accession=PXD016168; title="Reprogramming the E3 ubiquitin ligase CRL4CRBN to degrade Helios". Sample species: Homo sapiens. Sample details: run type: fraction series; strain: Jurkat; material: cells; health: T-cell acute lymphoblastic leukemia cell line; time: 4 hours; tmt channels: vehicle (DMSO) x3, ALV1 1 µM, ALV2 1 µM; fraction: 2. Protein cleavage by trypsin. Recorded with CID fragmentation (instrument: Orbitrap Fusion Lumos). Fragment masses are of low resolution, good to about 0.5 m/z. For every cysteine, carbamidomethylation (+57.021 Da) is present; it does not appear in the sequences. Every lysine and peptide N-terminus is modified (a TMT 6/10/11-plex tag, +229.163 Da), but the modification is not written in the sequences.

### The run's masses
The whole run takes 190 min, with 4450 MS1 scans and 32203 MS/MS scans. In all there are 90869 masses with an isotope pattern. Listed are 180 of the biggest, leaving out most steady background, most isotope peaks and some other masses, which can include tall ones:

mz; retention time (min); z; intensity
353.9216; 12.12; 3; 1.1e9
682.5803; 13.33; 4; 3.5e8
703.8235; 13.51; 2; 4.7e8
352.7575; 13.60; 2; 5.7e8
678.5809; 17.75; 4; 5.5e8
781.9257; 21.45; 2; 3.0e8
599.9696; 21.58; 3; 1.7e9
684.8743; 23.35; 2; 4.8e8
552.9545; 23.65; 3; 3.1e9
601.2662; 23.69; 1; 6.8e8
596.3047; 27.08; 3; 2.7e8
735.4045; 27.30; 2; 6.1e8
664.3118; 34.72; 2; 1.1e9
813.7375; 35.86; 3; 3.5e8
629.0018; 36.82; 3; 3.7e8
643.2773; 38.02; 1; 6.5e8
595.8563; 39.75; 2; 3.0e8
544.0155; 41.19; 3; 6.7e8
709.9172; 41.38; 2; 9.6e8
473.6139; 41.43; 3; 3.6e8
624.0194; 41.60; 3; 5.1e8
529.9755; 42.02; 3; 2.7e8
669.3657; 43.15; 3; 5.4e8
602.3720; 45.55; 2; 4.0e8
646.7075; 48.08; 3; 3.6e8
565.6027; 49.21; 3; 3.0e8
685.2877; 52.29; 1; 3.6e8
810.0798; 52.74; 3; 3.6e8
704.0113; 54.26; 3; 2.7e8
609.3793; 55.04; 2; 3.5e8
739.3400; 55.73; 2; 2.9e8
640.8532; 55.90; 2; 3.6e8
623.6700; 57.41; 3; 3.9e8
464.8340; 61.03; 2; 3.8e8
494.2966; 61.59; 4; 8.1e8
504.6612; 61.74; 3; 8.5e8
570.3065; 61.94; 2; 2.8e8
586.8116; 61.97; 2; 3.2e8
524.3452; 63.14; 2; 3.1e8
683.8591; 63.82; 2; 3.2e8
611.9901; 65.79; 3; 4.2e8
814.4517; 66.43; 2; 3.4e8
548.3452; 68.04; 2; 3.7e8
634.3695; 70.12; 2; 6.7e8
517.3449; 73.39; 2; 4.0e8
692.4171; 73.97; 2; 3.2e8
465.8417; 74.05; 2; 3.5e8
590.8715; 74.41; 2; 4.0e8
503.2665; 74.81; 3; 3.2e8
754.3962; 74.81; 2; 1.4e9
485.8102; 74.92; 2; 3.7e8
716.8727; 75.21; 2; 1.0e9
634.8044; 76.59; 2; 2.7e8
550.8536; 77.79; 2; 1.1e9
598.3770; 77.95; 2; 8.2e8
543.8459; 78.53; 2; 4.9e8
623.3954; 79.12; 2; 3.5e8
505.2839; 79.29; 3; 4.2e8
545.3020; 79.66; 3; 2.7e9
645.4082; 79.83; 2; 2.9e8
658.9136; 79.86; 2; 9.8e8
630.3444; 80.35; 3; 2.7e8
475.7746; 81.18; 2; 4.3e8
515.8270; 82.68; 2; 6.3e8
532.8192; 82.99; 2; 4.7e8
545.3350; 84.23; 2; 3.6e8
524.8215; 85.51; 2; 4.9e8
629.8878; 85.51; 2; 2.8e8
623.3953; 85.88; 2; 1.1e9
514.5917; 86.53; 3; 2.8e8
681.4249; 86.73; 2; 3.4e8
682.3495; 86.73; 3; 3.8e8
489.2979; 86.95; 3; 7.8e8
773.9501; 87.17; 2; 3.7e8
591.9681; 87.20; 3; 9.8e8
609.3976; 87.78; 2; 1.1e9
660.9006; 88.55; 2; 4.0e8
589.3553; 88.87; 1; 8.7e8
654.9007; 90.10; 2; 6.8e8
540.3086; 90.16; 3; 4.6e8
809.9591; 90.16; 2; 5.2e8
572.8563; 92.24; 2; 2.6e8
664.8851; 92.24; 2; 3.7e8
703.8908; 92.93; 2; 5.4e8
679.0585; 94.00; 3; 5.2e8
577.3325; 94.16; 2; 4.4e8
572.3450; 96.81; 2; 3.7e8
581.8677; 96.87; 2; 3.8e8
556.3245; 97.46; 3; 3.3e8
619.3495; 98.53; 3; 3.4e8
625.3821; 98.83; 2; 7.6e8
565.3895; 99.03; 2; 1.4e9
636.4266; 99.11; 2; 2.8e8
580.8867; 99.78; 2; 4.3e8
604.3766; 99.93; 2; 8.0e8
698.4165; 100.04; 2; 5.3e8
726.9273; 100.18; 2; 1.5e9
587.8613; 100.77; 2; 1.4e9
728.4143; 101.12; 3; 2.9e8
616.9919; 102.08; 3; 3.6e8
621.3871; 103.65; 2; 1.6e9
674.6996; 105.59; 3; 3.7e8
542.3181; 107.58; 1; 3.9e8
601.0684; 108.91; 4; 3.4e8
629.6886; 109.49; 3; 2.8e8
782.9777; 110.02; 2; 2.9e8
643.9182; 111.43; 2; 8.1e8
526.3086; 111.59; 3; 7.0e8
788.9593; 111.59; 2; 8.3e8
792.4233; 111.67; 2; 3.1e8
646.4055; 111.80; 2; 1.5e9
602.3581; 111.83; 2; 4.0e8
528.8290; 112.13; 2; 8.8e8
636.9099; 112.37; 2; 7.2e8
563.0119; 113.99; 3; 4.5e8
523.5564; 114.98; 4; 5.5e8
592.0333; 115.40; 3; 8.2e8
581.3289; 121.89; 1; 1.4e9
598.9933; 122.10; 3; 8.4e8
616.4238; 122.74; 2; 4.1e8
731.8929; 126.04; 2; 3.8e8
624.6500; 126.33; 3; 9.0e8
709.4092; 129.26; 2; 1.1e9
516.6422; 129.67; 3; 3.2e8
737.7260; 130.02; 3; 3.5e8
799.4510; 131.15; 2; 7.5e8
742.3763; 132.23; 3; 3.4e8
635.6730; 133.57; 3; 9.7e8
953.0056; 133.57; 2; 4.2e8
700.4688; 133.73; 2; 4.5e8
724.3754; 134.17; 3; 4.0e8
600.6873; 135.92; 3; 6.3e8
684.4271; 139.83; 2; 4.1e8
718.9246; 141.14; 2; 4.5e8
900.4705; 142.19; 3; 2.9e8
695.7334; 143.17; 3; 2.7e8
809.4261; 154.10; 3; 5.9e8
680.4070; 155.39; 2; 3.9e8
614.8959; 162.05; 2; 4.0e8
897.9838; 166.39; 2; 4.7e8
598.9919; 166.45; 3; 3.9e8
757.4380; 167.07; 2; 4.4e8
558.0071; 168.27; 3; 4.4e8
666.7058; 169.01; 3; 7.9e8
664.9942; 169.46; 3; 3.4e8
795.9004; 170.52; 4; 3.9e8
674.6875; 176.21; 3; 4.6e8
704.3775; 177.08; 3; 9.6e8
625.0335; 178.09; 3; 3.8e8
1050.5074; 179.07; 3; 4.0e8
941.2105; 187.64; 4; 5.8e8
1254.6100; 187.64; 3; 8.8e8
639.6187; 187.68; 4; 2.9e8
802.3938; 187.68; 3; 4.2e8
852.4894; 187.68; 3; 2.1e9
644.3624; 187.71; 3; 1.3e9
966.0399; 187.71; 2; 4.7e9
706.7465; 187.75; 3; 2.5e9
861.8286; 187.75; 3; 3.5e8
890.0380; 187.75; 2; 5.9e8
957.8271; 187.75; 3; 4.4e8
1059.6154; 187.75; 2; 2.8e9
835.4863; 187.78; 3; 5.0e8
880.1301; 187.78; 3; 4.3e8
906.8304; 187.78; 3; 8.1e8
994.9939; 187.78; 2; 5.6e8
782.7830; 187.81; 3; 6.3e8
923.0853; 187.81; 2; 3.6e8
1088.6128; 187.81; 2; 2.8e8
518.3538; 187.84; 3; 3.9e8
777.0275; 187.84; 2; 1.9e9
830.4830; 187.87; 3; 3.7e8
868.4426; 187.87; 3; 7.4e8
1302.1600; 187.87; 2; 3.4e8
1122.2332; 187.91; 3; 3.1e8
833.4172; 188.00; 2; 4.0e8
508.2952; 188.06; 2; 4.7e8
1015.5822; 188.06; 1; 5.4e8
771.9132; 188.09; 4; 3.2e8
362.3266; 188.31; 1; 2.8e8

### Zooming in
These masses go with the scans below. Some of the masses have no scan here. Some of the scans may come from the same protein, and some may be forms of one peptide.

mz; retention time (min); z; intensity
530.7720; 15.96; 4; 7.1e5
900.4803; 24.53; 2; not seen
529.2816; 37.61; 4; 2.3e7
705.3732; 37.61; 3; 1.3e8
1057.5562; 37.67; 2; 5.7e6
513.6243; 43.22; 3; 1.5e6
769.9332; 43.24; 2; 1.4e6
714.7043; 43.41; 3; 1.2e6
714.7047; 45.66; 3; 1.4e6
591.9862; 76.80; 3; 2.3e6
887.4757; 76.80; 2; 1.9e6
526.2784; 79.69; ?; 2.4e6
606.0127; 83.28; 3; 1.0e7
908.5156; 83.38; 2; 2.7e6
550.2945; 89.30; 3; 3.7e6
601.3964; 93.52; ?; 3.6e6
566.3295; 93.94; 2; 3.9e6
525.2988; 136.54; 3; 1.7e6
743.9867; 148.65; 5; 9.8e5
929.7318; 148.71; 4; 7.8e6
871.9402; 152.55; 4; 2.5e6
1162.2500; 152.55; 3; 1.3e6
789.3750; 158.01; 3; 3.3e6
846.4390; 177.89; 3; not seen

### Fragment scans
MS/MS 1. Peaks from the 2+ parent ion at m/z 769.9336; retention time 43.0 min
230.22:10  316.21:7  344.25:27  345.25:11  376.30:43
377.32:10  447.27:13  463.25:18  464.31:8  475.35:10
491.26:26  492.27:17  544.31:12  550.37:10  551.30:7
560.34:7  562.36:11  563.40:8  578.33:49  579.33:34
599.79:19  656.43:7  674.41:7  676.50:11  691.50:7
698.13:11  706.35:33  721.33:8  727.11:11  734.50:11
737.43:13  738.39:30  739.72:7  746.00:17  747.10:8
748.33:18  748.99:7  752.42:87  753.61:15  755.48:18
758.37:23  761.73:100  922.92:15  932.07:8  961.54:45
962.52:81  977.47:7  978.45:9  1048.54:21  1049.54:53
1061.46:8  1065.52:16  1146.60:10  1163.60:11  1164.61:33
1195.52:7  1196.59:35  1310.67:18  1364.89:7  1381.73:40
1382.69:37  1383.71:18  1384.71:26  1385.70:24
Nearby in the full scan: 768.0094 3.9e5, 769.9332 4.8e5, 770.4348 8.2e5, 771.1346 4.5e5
Proposed sequence: NFSPSTNSVK - secure, 99%
Source protein: Vasculin (GPBP1, Q86WP2)
What each peak is:
- 316.21: a1
- 344.25: b1
- 376.30: y1
- 377.32: y1 isotope
- 463.25: a2
- 475.35: y2
- 491.26: b2
- 544.31: y3-H2O
- 550.37: a3
- 560.34: b3-H2O
- 562.36: y3
- 578.33: b3
- 676.50: y4
- 761.73: p-NH3++
- 961.54: y7
- 977.47: b7
- 1048.54: y8
- 1146.60: b9-NH3
- 1163.60: b9
- 1195.52: y9

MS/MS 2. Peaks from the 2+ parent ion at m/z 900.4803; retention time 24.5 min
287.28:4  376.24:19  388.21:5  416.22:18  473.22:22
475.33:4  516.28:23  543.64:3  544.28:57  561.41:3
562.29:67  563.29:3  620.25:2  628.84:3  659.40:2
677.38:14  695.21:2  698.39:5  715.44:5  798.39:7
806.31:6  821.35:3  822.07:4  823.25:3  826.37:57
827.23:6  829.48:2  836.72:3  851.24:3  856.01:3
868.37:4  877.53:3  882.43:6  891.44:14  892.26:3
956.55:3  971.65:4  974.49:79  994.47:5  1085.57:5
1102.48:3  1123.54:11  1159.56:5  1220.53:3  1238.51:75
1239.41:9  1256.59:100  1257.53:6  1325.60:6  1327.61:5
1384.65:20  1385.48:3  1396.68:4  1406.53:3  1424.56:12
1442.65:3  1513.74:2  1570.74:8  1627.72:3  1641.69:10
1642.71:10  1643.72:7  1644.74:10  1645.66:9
Proposed sequence: GEGAPGQPAEDSVK - secure, 99%
Source protein: Forkhead box protein P4 (FOXP4, Q8IVH2)
What each peak is:
- 287.28: b1
- 376.24: y1
- 388.21: a2
- 416.22: b2
- 473.22: b3
- 475.33: y2
- 516.28: a4
- 544.28: b4
- 562.29: y3
- 563.29: y3 isotope
- 628.84: y10++
- 659.40: y4-H2O
- 677.38: y4
- 698.39: b6
- 798.39: a7
- 806.31: y5
- 826.37: b7
- 827.23: b7 isotope
- 877.53: y6
- 891.44: p-H2O++
- 956.55: y7-H2O
- 974.49: y7
- 994.47: b9
- 1085.57: y8-NH3
- 1102.48: y8
- 1123.54: b10
- 1159.56: y9
- 1220.53: b11-H2O
- 1238.51: b11
- 1239.41: b11 isotope
- 1256.59: y10
- 1257.53: y10 isotope
- 1325.60: b12
- 1327.61: y11
- 1384.65: y12
- 1385.48: y12 isotope
- 1396.68: a13
- 1424.56: b13
- 1513.74: y13

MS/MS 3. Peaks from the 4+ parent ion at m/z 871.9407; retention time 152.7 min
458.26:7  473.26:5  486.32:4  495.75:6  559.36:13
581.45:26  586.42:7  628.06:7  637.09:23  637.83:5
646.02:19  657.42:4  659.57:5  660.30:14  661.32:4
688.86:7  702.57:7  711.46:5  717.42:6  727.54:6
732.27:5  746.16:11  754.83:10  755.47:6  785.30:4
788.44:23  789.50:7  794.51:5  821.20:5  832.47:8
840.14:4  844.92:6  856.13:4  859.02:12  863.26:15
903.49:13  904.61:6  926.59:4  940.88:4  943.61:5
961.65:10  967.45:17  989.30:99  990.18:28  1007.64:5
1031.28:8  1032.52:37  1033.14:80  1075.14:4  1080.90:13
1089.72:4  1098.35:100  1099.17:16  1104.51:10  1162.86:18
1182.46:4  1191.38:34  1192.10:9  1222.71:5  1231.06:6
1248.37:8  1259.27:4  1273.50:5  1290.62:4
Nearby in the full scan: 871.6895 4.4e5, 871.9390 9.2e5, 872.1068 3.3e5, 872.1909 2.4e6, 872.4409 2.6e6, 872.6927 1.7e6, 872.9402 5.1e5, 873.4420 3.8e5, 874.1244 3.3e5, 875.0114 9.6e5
Proposed sequence: EVTTGADSNGEMSPAELLHFQQQQALQVAR - secure, 99%
Source protein: Forkhead box protein P4 (FOXP4, Q8IVH2)
What each peak is:
- 458.26: b2
- 473.26: y4
- 559.36: b3
- 581.45: b10++
- 586.42: y5
- 646.02: b11++
- 657.42: y6
- 660.30: b4
- 661.32: b4 isotope
- 717.42: b5
- 754.83: b13++
- 788.44: b6
- 789.50: b6 isotope
- 832.47: y22+++
- 903.49: b7
- 904.61: b7 isotope
- 989.30: y17++
- 1032.52: y18++
- 1098.35: y19++
- 1104.51: b9
- 1162.86: y20++
- 1191.38: y21++
- 1222.71: b21++
- 1248.37: y22++
- 1290.62: b11

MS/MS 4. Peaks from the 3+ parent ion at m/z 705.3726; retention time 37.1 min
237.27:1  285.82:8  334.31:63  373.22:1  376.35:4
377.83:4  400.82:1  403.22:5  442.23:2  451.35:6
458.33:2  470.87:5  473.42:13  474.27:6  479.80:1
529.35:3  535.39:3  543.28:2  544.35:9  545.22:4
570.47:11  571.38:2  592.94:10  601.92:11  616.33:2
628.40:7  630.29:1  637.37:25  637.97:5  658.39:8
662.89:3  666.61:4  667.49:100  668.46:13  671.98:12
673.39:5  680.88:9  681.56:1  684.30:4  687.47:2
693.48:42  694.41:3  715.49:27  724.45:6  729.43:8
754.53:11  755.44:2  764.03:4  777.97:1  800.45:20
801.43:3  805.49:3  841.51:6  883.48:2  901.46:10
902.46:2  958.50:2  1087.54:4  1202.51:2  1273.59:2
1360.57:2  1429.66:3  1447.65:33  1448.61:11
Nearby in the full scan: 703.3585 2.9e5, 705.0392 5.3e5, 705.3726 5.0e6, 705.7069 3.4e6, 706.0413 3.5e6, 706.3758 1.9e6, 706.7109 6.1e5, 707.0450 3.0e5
Proposed sequence: EVAEAATGEDASSPPPK - secure, 99%
Source protein: Synaptic vesicle membrane protein VAT-1 homolog (VAT1, Q99536)
What each peak is:
- 285.82: y3++
- 334.31: y4++
- 376.35: y1
- 377.83: y5++
- 458.33: b2
- 470.87: b8-H2O++
- 473.42: y2
- 529.35: b3
- 535.39: b9-H2O++
- 544.35: b9++
- 570.47: y3
- 571.38: y3 isotope
- 592.94: b10-H2O++
- 601.92: b10++
- 628.40: b11-H2O++
- 637.37: b11++
- 658.39: b4
- 667.49: y4
- 668.46: y4 isotope
- 671.98: b12-H2O++
- 680.88: b12++
- 693.48: y12++
- 715.49: b13-H2O++
- 724.45: b13++
- 729.43: b5
- 754.53: y5
- 755.44: y5 isotope
- 764.03: b14-H2O++
- 800.45: b6
- 801.43: b6 isotope
- 841.51: y6
- 883.48: b7-H2O
- 901.46: b7
- 902.46: b7 isotope
- 958.50: b8
- 1087.54: b9
- 1202.51: b10
- 1273.59: b11
- 1360.57: b12
- 1429.66: b13-H2O
- 1447.65: b13
- 1448.61: b13 isotope

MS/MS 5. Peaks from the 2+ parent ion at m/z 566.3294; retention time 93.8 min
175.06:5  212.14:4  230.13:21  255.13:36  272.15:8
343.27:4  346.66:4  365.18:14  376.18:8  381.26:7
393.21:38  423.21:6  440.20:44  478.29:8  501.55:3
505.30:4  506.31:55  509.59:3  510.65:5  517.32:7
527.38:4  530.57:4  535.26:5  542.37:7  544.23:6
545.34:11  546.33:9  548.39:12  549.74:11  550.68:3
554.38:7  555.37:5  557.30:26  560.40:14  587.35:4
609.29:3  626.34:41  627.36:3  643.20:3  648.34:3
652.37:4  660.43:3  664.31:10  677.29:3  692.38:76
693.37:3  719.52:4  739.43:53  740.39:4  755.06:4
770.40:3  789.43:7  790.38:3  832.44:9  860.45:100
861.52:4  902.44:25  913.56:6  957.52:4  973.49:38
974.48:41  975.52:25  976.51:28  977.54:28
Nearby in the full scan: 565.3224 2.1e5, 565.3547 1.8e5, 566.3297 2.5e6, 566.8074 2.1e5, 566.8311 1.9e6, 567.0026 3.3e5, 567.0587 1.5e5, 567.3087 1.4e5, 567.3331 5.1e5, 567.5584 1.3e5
Proposed sequence: YLWPAPR - secure, 99%
Source protein: Epididymis-specific alpha-mannosidase (MAN2B2, Q9Y2E5)
What each peak is:
- 175.06: y1
- 255.13: y2-NH3
- 272.15: y2
- 343.27: y3
- 365.18: a1
- 393.21: b1
- 423.21: y4-NH3
- 440.20: y4
- 478.29: a2
- 506.31: b2
- 557.30: p-H2O++
- 609.29: y5-NH3
- 626.34: y5
- 627.36: y5 isotope
- 664.31: a3
- 692.38: b3
- 693.37: b3 isotope
- 739.43: y6
- 740.39: y6 isotope
- 789.43: b4
- 790.38: b4 isotope
- 832.44: a5
- 860.45: b5
- 861.52: b5 isotope
- 957.52: b6

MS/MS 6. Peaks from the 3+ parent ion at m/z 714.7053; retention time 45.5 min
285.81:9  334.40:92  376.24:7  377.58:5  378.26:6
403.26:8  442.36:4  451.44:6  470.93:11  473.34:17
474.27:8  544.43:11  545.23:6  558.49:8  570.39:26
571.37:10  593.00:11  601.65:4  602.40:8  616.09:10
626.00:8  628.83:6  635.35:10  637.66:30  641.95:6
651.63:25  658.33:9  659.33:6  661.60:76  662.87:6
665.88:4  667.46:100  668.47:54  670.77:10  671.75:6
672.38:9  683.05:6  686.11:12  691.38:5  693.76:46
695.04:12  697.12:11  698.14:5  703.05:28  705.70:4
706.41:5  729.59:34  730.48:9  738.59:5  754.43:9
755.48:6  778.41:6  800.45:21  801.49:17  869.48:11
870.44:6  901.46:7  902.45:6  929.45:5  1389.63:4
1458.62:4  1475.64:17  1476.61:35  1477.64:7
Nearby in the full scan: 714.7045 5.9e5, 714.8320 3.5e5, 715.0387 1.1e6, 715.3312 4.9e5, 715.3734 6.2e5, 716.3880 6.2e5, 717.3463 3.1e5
Against scan 4, this peptide measures about 28.00 Da heavier. Recurring here: that scan's b11++, y1, y2, y3, y3++, y4, y4++ and y5. Shifted by that mass, divided by the ion's charge: scan 4's b12++ to 695.04, b13 to 1475.64, b13++ to 738.59, y6 to 869.48.
Proposed sequence: EVAEAATGEDAS[Formyl]SPPPK - probable, 90%
Source protein: Synaptic vesicle membrane protein VAT-1 homolog (VAT1, Q99536)
What each peak is:
- 285.81: y3++
- 334.40: y4++
- 376.24: y1
- 470.93: y7++ or b8-H2O++
- 473.34: y2
- 544.43: b9++
- 570.39: y3
- 571.37: y3 isotope
- 593.00: y9++ or b10-H2O++
- 637.66: b11++
- 658.33: b4
- 662.87: y11-H2O++
- 667.46: y4
- 668.47: y4 isotope
- 686.11: b12-H2O++
- 695.04: b12++
- 729.59: b13-H2O++ or b5
- 738.59: b13++
- 754.43: y5
- 800.45: b6
- 869.48: y6
- 870.44: y6 isotope
- 901.46: b7
- 1475.64: b13

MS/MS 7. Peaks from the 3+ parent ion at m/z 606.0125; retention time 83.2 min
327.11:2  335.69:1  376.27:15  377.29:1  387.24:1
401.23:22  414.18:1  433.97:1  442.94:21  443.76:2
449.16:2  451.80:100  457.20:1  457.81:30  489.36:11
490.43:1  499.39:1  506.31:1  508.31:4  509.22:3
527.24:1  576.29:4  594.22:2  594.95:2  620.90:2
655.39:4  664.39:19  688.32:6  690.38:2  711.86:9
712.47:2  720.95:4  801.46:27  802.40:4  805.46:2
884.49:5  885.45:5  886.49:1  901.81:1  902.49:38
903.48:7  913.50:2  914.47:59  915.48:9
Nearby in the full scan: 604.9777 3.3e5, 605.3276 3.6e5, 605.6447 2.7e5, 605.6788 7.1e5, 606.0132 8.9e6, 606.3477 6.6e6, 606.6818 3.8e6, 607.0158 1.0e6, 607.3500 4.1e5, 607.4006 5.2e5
Proposed sequence: EQSNLLPDNSLK - secure, 99%
Source protein: Beta/gamma crystallin domain-containing protein 1 (CRYBG1, Q9Y4K1)
What each peak is:
- 376.27: y1
- 377.29: y1 isotope
- 401.23: b5++
- 442.94: y6-H2O++
- 451.80: y6++
- 457.81: b6++
- 489.36: y2
- 490.43: y2 isotope
- 508.31: y7++
- 576.29: y3
- 655.39: b10-H2O++
- 664.39: b10++
- 688.32: b4
- 711.86: b11-H2O++
- 801.46: b5
- 802.40: b5 isotope
- 884.49: y6-H2O
- 902.49: y6
- 903.48: y6 isotope
- 914.47: b6
- 915.48: b6 isotope

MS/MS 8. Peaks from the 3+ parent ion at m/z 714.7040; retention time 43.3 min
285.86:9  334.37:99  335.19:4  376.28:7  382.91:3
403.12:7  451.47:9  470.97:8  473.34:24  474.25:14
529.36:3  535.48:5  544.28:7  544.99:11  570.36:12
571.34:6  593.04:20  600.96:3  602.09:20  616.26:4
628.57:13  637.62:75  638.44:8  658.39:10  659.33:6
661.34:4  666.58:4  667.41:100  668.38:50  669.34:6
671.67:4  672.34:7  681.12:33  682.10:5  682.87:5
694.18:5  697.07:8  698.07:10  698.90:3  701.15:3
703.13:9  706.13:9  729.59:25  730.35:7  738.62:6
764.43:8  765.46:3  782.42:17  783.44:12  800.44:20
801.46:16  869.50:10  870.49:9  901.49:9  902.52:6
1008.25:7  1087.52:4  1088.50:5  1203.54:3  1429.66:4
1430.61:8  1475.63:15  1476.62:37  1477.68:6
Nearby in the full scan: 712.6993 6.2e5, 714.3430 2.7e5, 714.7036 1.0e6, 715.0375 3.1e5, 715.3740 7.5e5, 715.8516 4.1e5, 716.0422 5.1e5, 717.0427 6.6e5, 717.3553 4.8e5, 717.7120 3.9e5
Same precursor as scan 6, but 2 min earlier. A modification may sit on another residue here, which would move the fragments between the two sites. Shared peaks include that scan's b13, y1, y2, y3, y3++, y4, y4++ and y6.
Proposed sequence: EVAEAATGEDASS[Formyl]PPPK - probable, 90%
Source protein: Synaptic vesicle membrane protein VAT-1 homolog (VAT1, Q99536)
What each peak is:
- 285.86: y3++
- 334.37: y4++
- 376.28: y1
- 451.47: b7++
- 470.97: y7++ or b8-H2O++
- 473.34: y2
- 529.36: b3
- 544.28: b9++
- 570.36: y3
- 593.04: y9++ or b10-H2O++
- 602.09: b10++
- 628.57: b11-H2O++
- 637.62: b11++
- 658.39: b4
- 667.41: y4
- 668.38: y4 isotope
- 681.12: b12++
- 729.59: b13-H2O++ or b5
- 764.43: y5-H2O
- 782.42: y5
- 800.44: b6
- 869.50: y6
- 901.49: b7
- 902.52: b7 isotope
- 1087.52: b9
- 1475.63: b13

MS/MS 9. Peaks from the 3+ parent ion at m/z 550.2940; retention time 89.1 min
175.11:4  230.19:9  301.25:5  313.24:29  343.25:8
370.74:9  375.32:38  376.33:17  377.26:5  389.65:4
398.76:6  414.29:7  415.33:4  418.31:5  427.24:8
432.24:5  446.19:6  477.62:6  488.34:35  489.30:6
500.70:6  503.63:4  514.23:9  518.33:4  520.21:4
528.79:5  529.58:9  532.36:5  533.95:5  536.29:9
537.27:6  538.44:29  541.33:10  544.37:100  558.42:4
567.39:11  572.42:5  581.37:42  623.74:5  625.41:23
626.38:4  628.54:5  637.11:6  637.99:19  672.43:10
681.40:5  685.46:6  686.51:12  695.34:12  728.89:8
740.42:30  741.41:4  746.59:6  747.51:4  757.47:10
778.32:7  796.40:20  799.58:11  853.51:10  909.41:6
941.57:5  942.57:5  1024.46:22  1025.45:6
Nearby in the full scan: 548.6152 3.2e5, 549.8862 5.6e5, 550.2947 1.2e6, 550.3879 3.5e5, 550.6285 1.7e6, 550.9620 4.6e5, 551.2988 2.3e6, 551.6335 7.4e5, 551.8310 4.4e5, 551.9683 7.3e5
Proposed sequence: FCTGTLDHISIR - secure, 99%
Source protein: [F-actin]-monooxygenase MICAL1 (MICAL1, Q8TDZ2)
What each peak is:
- 175.11: y1
- 370.74: y6++
- 375.32: y3
- 427.24: y7++
- 488.34: y4
- 489.30: y4 isotope
- 544.37: p-H2O+++
- 581.37: b8++
- 625.41: y5
- 626.38: y5 isotope
- 637.99: b9++
- 672.43: b10-H2O++
- 681.40: b10++
- 695.34: b4
- 728.89: b11-H2O++
- 740.42: y6
- 741.41: y6 isotope
- 778.32: b5-H2O
- 796.40: b5
- 853.51: y7
- 909.41: b6
- 1024.46: b7
- 1025.45: b7 isotope

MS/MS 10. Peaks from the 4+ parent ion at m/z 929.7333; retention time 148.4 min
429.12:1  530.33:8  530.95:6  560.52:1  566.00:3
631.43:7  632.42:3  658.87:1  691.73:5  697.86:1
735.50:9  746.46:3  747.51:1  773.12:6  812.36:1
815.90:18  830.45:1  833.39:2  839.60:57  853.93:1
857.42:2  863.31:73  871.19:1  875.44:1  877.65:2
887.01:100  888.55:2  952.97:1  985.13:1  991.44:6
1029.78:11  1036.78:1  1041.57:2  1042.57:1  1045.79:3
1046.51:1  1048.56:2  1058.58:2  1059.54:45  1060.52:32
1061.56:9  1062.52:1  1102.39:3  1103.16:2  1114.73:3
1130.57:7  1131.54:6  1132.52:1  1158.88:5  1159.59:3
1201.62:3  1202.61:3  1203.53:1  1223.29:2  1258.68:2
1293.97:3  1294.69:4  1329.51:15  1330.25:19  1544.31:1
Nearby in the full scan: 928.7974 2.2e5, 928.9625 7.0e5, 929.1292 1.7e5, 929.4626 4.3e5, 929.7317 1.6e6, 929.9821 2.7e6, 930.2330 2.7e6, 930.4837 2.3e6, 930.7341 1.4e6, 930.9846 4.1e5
Proposed sequence: DHCVQHLPDGSVTVESVLLQAAAPSEDPGTK - probable, 90%
Source protein: Integrator complex subunit 11 (INTS11, Q5TA45)
What each peak is:
- 530.33: y8++
- 566.00: y9++
- 631.43: y4
- 632.42: y4 isotope
- 735.50: b18+++
- 746.46: y5
- 747.51: y5 isotope
- 815.90: b20+++
- 857.42: y6-H2O
- 863.31: y15++
- 1045.79: b17++
- 1059.54: y8
- 1060.52: y8 isotope
- 1130.57: y9
- 1131.54: y9 isotope
- 1158.88: b19++
- 1201.62: y10
- 1202.61: y10 isotope
- 1329.51: b23++

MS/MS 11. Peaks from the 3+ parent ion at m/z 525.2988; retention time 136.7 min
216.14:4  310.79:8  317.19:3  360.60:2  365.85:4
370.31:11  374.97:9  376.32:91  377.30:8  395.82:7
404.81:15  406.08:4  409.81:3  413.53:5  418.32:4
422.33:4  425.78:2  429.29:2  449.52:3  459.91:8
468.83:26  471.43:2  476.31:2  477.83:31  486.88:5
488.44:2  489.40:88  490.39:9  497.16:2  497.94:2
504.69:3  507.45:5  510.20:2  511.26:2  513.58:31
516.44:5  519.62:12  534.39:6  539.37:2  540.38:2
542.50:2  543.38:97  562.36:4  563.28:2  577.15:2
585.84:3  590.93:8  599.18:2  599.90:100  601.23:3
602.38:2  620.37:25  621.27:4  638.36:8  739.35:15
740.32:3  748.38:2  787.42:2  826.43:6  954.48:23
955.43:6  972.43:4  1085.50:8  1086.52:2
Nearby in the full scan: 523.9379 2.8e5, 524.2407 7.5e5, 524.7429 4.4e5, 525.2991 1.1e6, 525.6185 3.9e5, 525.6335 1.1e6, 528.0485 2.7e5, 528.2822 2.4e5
Proposed sequence: NFFTSQMIK - secure, 98%
Source protein: Integrator complex subunit 11 (INTS11, Q5TA45)
What each peak is:
- 370.31: b4++
- 374.97: y4++
- 376.32: y1
- 377.30: y1 isotope
- 404.81: b5-H2O++
- 418.32: y5++
- 468.83: y6++ or b6-H2O++
- 471.43: y2-H2O
- 477.83: b6++
- 489.40: y2
- 490.39: y2 isotope
- 519.62: p-H2O+++
- 543.38: b7++
- 590.93: b8-H2O++
- 599.90: b8++
- 620.37: y3
- 638.36: b3
- 739.35: b4
- 740.32: b4 isotope
- 748.38: y4
- 826.43: b5
- 954.48: b6
- 955.43: b6 isotope
- 1085.50: b7
- 1086.52: b7 isotope

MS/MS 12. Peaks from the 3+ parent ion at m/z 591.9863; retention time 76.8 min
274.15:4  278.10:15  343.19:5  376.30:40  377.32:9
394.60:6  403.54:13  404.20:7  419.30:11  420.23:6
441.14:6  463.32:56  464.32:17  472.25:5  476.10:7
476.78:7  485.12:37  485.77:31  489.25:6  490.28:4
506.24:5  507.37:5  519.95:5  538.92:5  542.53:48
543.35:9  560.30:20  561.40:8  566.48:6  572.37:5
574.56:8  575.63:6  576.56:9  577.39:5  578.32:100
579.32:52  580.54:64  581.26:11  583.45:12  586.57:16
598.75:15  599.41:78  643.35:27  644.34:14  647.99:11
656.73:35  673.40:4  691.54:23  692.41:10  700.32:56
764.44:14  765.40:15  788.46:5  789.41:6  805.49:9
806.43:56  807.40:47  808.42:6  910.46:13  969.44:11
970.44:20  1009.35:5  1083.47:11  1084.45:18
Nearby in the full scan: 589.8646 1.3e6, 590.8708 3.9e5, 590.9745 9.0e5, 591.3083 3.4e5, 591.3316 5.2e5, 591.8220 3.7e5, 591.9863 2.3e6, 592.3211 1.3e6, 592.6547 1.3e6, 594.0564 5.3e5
Proposed sequence: EVGGAYYNLDSK - secure, 99%
Source protein: Josephin-1 (JOSD1, Q15040)
What each peak is:
- 376.30: y1
- 377.32: y1 isotope
- 403.54: y5++ or b6++
- 463.32: y2
- 464.32: y2 isotope
- 485.12: y6++ or b7++
- 542.53: b8++
- 560.30: y3-H2O
- 561.40: y3-H2O isotope
- 566.48: y7++
- 572.37: b4
- 578.32: y3
- 598.75: b9++
- 643.35: b5
- 644.34: b5 isotope
- 656.73: b10++
- 673.40: y4-H2O
- 691.54: y4
- 692.41: y4 isotope
- 700.32: b11++
- 805.49: y5
- 806.43: b6
- 969.44: b7
- 1083.47: b8

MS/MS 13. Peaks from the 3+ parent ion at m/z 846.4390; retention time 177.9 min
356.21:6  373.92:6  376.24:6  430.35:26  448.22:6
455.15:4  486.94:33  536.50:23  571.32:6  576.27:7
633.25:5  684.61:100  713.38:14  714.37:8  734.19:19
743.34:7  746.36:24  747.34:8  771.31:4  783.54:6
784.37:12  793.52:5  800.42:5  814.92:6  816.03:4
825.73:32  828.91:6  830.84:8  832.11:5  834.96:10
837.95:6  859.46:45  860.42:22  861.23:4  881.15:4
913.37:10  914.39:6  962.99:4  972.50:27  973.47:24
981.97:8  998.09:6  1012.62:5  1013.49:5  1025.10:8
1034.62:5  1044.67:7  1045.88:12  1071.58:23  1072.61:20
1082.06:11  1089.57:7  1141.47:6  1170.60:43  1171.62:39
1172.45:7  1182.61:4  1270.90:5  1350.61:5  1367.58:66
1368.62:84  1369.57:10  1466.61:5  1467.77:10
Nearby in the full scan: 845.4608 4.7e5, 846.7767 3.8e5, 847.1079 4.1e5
Proposed sequence: NCELLLVVPEEVEAHQSWR - secure, 99%
Source protein: Josephin-1 (JOSD1, Q15040)
What each peak is:
- 430.35: b5++
- 448.22: y3
- 486.94: b6++
- 536.50: b7++
- 571.32: y9++
- 576.27: y4
- 633.25: b3
- 684.61: y11++
- 713.38: y5
- 714.37: y5 isotope
- 734.19: y12++
- 746.36: b4
- 747.34: b4 isotope
- 783.54: y13++
- 784.37: y6
- 859.46: b5
- 860.42: b5 isotope
- 913.37: y7
- 914.39: y7 isotope
- 972.50: b6
- 981.97: b15++
- 1012.62: y8
- 1045.88: b16++
- 1071.58: b7
- 1141.47: y9
- 1170.60: b8
- 1171.62: b8 isotope
- 1350.61: y11-NH3
- 1367.58: y11
- 1466.61: y12

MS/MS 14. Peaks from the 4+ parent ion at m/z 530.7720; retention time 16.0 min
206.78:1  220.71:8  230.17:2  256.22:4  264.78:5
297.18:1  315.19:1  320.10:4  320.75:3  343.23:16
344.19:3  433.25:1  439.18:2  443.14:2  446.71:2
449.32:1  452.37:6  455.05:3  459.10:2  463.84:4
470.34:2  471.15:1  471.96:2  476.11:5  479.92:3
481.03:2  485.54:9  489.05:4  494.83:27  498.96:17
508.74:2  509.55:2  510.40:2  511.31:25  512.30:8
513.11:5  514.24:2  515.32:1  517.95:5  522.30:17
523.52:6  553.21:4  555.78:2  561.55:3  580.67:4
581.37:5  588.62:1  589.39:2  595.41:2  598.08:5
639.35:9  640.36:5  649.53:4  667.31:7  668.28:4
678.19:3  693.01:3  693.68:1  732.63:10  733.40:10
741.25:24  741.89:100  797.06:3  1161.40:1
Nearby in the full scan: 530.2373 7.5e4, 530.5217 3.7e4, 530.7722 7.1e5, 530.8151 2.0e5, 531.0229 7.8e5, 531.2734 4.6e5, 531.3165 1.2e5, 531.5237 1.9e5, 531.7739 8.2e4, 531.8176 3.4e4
Proposed sequence: LPAQPSHPHCVNNTYR - secure, 99%
Source protein: Kelch-like protein 22 (KLHL22, Q53GT1)
What each peak is:
- 343.23: b1
- 463.84: y7++
- 485.54: b11+++
- 494.83: y12+++
- 511.31: b3
- 512.30: b3 isotope
- 553.21: y4
- 580.67: y9++
- 598.08: b9++
- 639.35: b4
- 640.36: b4 isotope
- 667.31: y5
- 668.28: y5 isotope
- 693.01: y11++
- 732.63: y12-H2O++ or y12-NH3++
- 741.25: y12++

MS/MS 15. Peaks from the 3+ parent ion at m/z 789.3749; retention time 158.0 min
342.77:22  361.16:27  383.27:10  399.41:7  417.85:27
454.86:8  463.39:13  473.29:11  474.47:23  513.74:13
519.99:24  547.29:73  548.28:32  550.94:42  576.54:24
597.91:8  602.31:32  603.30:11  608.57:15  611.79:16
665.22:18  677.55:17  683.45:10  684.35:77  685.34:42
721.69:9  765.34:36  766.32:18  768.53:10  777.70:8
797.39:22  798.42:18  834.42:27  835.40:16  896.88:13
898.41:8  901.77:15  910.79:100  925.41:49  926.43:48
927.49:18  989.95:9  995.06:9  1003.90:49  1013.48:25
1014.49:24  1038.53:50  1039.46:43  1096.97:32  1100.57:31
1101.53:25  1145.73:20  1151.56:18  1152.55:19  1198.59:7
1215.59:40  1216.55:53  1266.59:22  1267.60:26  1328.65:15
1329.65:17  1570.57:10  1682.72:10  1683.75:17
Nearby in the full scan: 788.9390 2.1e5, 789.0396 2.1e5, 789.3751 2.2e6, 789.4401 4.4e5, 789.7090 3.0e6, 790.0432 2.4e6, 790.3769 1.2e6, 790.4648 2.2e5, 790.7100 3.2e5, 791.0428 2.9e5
Proposed sequence: NEEYCLLDSSEIHWWR - secure, 99%
Source protein: Tyrosine-protein kinase ITK/TSK (ITK, Q08881)
What each peak is:
- 342.77: y4++
- 361.16: y2
- 383.27: b4++
- 399.41: y5++
- 454.86: y6-H2O++
- 463.39: b5++
- 473.29: b2
- 519.99: b6++
- 547.29: y3
- 548.28: y3 isotope
- 550.94: y8++
- 576.54: b7++
- 602.31: b3
- 603.30: b3 isotope
- 608.57: y9++
- 665.22: y10++
- 677.55: b9++
- 684.35: y4
- 685.34: y4 isotope
- 721.69: y11++
- 765.34: b4
- 766.32: b4 isotope
- 797.39: y5
- 910.79: b13++
- 925.41: b5
- 926.43: y6
- 927.49: y6 isotope
- 1003.90: b14++
- 1013.48: y7
- 1038.53: b6
- 1096.97: b15++
- 1100.57: y8
- 1101.53: y8 isotope
- 1151.56: b7
- 1198.59: y9-NH3
- 1215.59: y9
- 1266.59: b8
- 1328.65: y10
- 1682.72: b12

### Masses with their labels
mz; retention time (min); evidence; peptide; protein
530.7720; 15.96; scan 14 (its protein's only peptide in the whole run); LPAQPSHPHCVNNTYR; KLHL22 (rests on one peptide)
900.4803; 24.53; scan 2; GEGAPGQPAEDSVK; FOXP4
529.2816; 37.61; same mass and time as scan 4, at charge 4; EVAEAATGEDASSPPPK; VAT1
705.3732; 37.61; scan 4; EVAEAATGEDASSPPPK; VAT1
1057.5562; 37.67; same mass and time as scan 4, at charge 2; EVAEAATGEDASSPPPK; VAT1
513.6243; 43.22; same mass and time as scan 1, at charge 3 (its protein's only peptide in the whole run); NFSPSTNSVK; GPBP1 (rests on one peptide)
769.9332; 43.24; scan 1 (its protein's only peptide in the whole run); NFSPSTNSVK; GPBP1 (rests on one peptide)
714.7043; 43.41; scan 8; EVAEAATGEDASS[Formyl]PPPK; VAT1
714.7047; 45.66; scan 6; EVAEAATGEDAS[Formyl]SPPPK; VAT1
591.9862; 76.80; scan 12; EVGGAYYNLDSK; JOSD1
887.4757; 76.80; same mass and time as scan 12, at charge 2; EVGGAYYNLDSK; JOSD1
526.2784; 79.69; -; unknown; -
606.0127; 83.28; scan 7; EQSNLLPDNSLK; CRYBG1
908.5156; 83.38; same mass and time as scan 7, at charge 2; EQSNLLPDNSLK; CRYBG1
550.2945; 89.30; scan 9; FCTGTLDHISIR; MICAL1
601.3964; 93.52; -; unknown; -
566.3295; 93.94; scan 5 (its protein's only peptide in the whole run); YLWPAPR; MAN2B2 (rests on one peptide)
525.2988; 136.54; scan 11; NFFTSQMIK; INTS11
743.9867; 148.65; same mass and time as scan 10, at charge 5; DHCVQHLPDGSVTVESVLLQAAAPSEDPGTK; INTS11
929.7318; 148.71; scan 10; DHCVQHLPDGSVTVESVLLQAAAPSEDPGTK; INTS11
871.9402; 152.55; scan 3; EVTTGADSNGEMSPAELLHFQQQQALQVAR; FOXP4
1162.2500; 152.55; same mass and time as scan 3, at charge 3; EVTTGADSNGEMSPAELLHFQQQQALQVAR; FOXP4
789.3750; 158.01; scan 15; NEEYCLLDSSEIHWWR; ITK
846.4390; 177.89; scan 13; NCELLLVVPEEVEAHQSWR; JOSD1

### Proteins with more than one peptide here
- Scans 2 and 3: 2 peptides of Forkhead box protein P4 (FOXP4, Q8IVH2). These scans cover residues 45-74 and 233-246 of its 680 residues.
- Scans 10 and 11: 2 peptides of Integrator complex subunit 11 (INTS11, Q5TA45). These scans cover residues 119-127 and 540-570 of its 600 residues.
- Scans 12 and 13: 2 peptides of Josephin-1 (JOSD1, Q15040). These scans cover residues 145-156 and 181-199 of its 202 residues.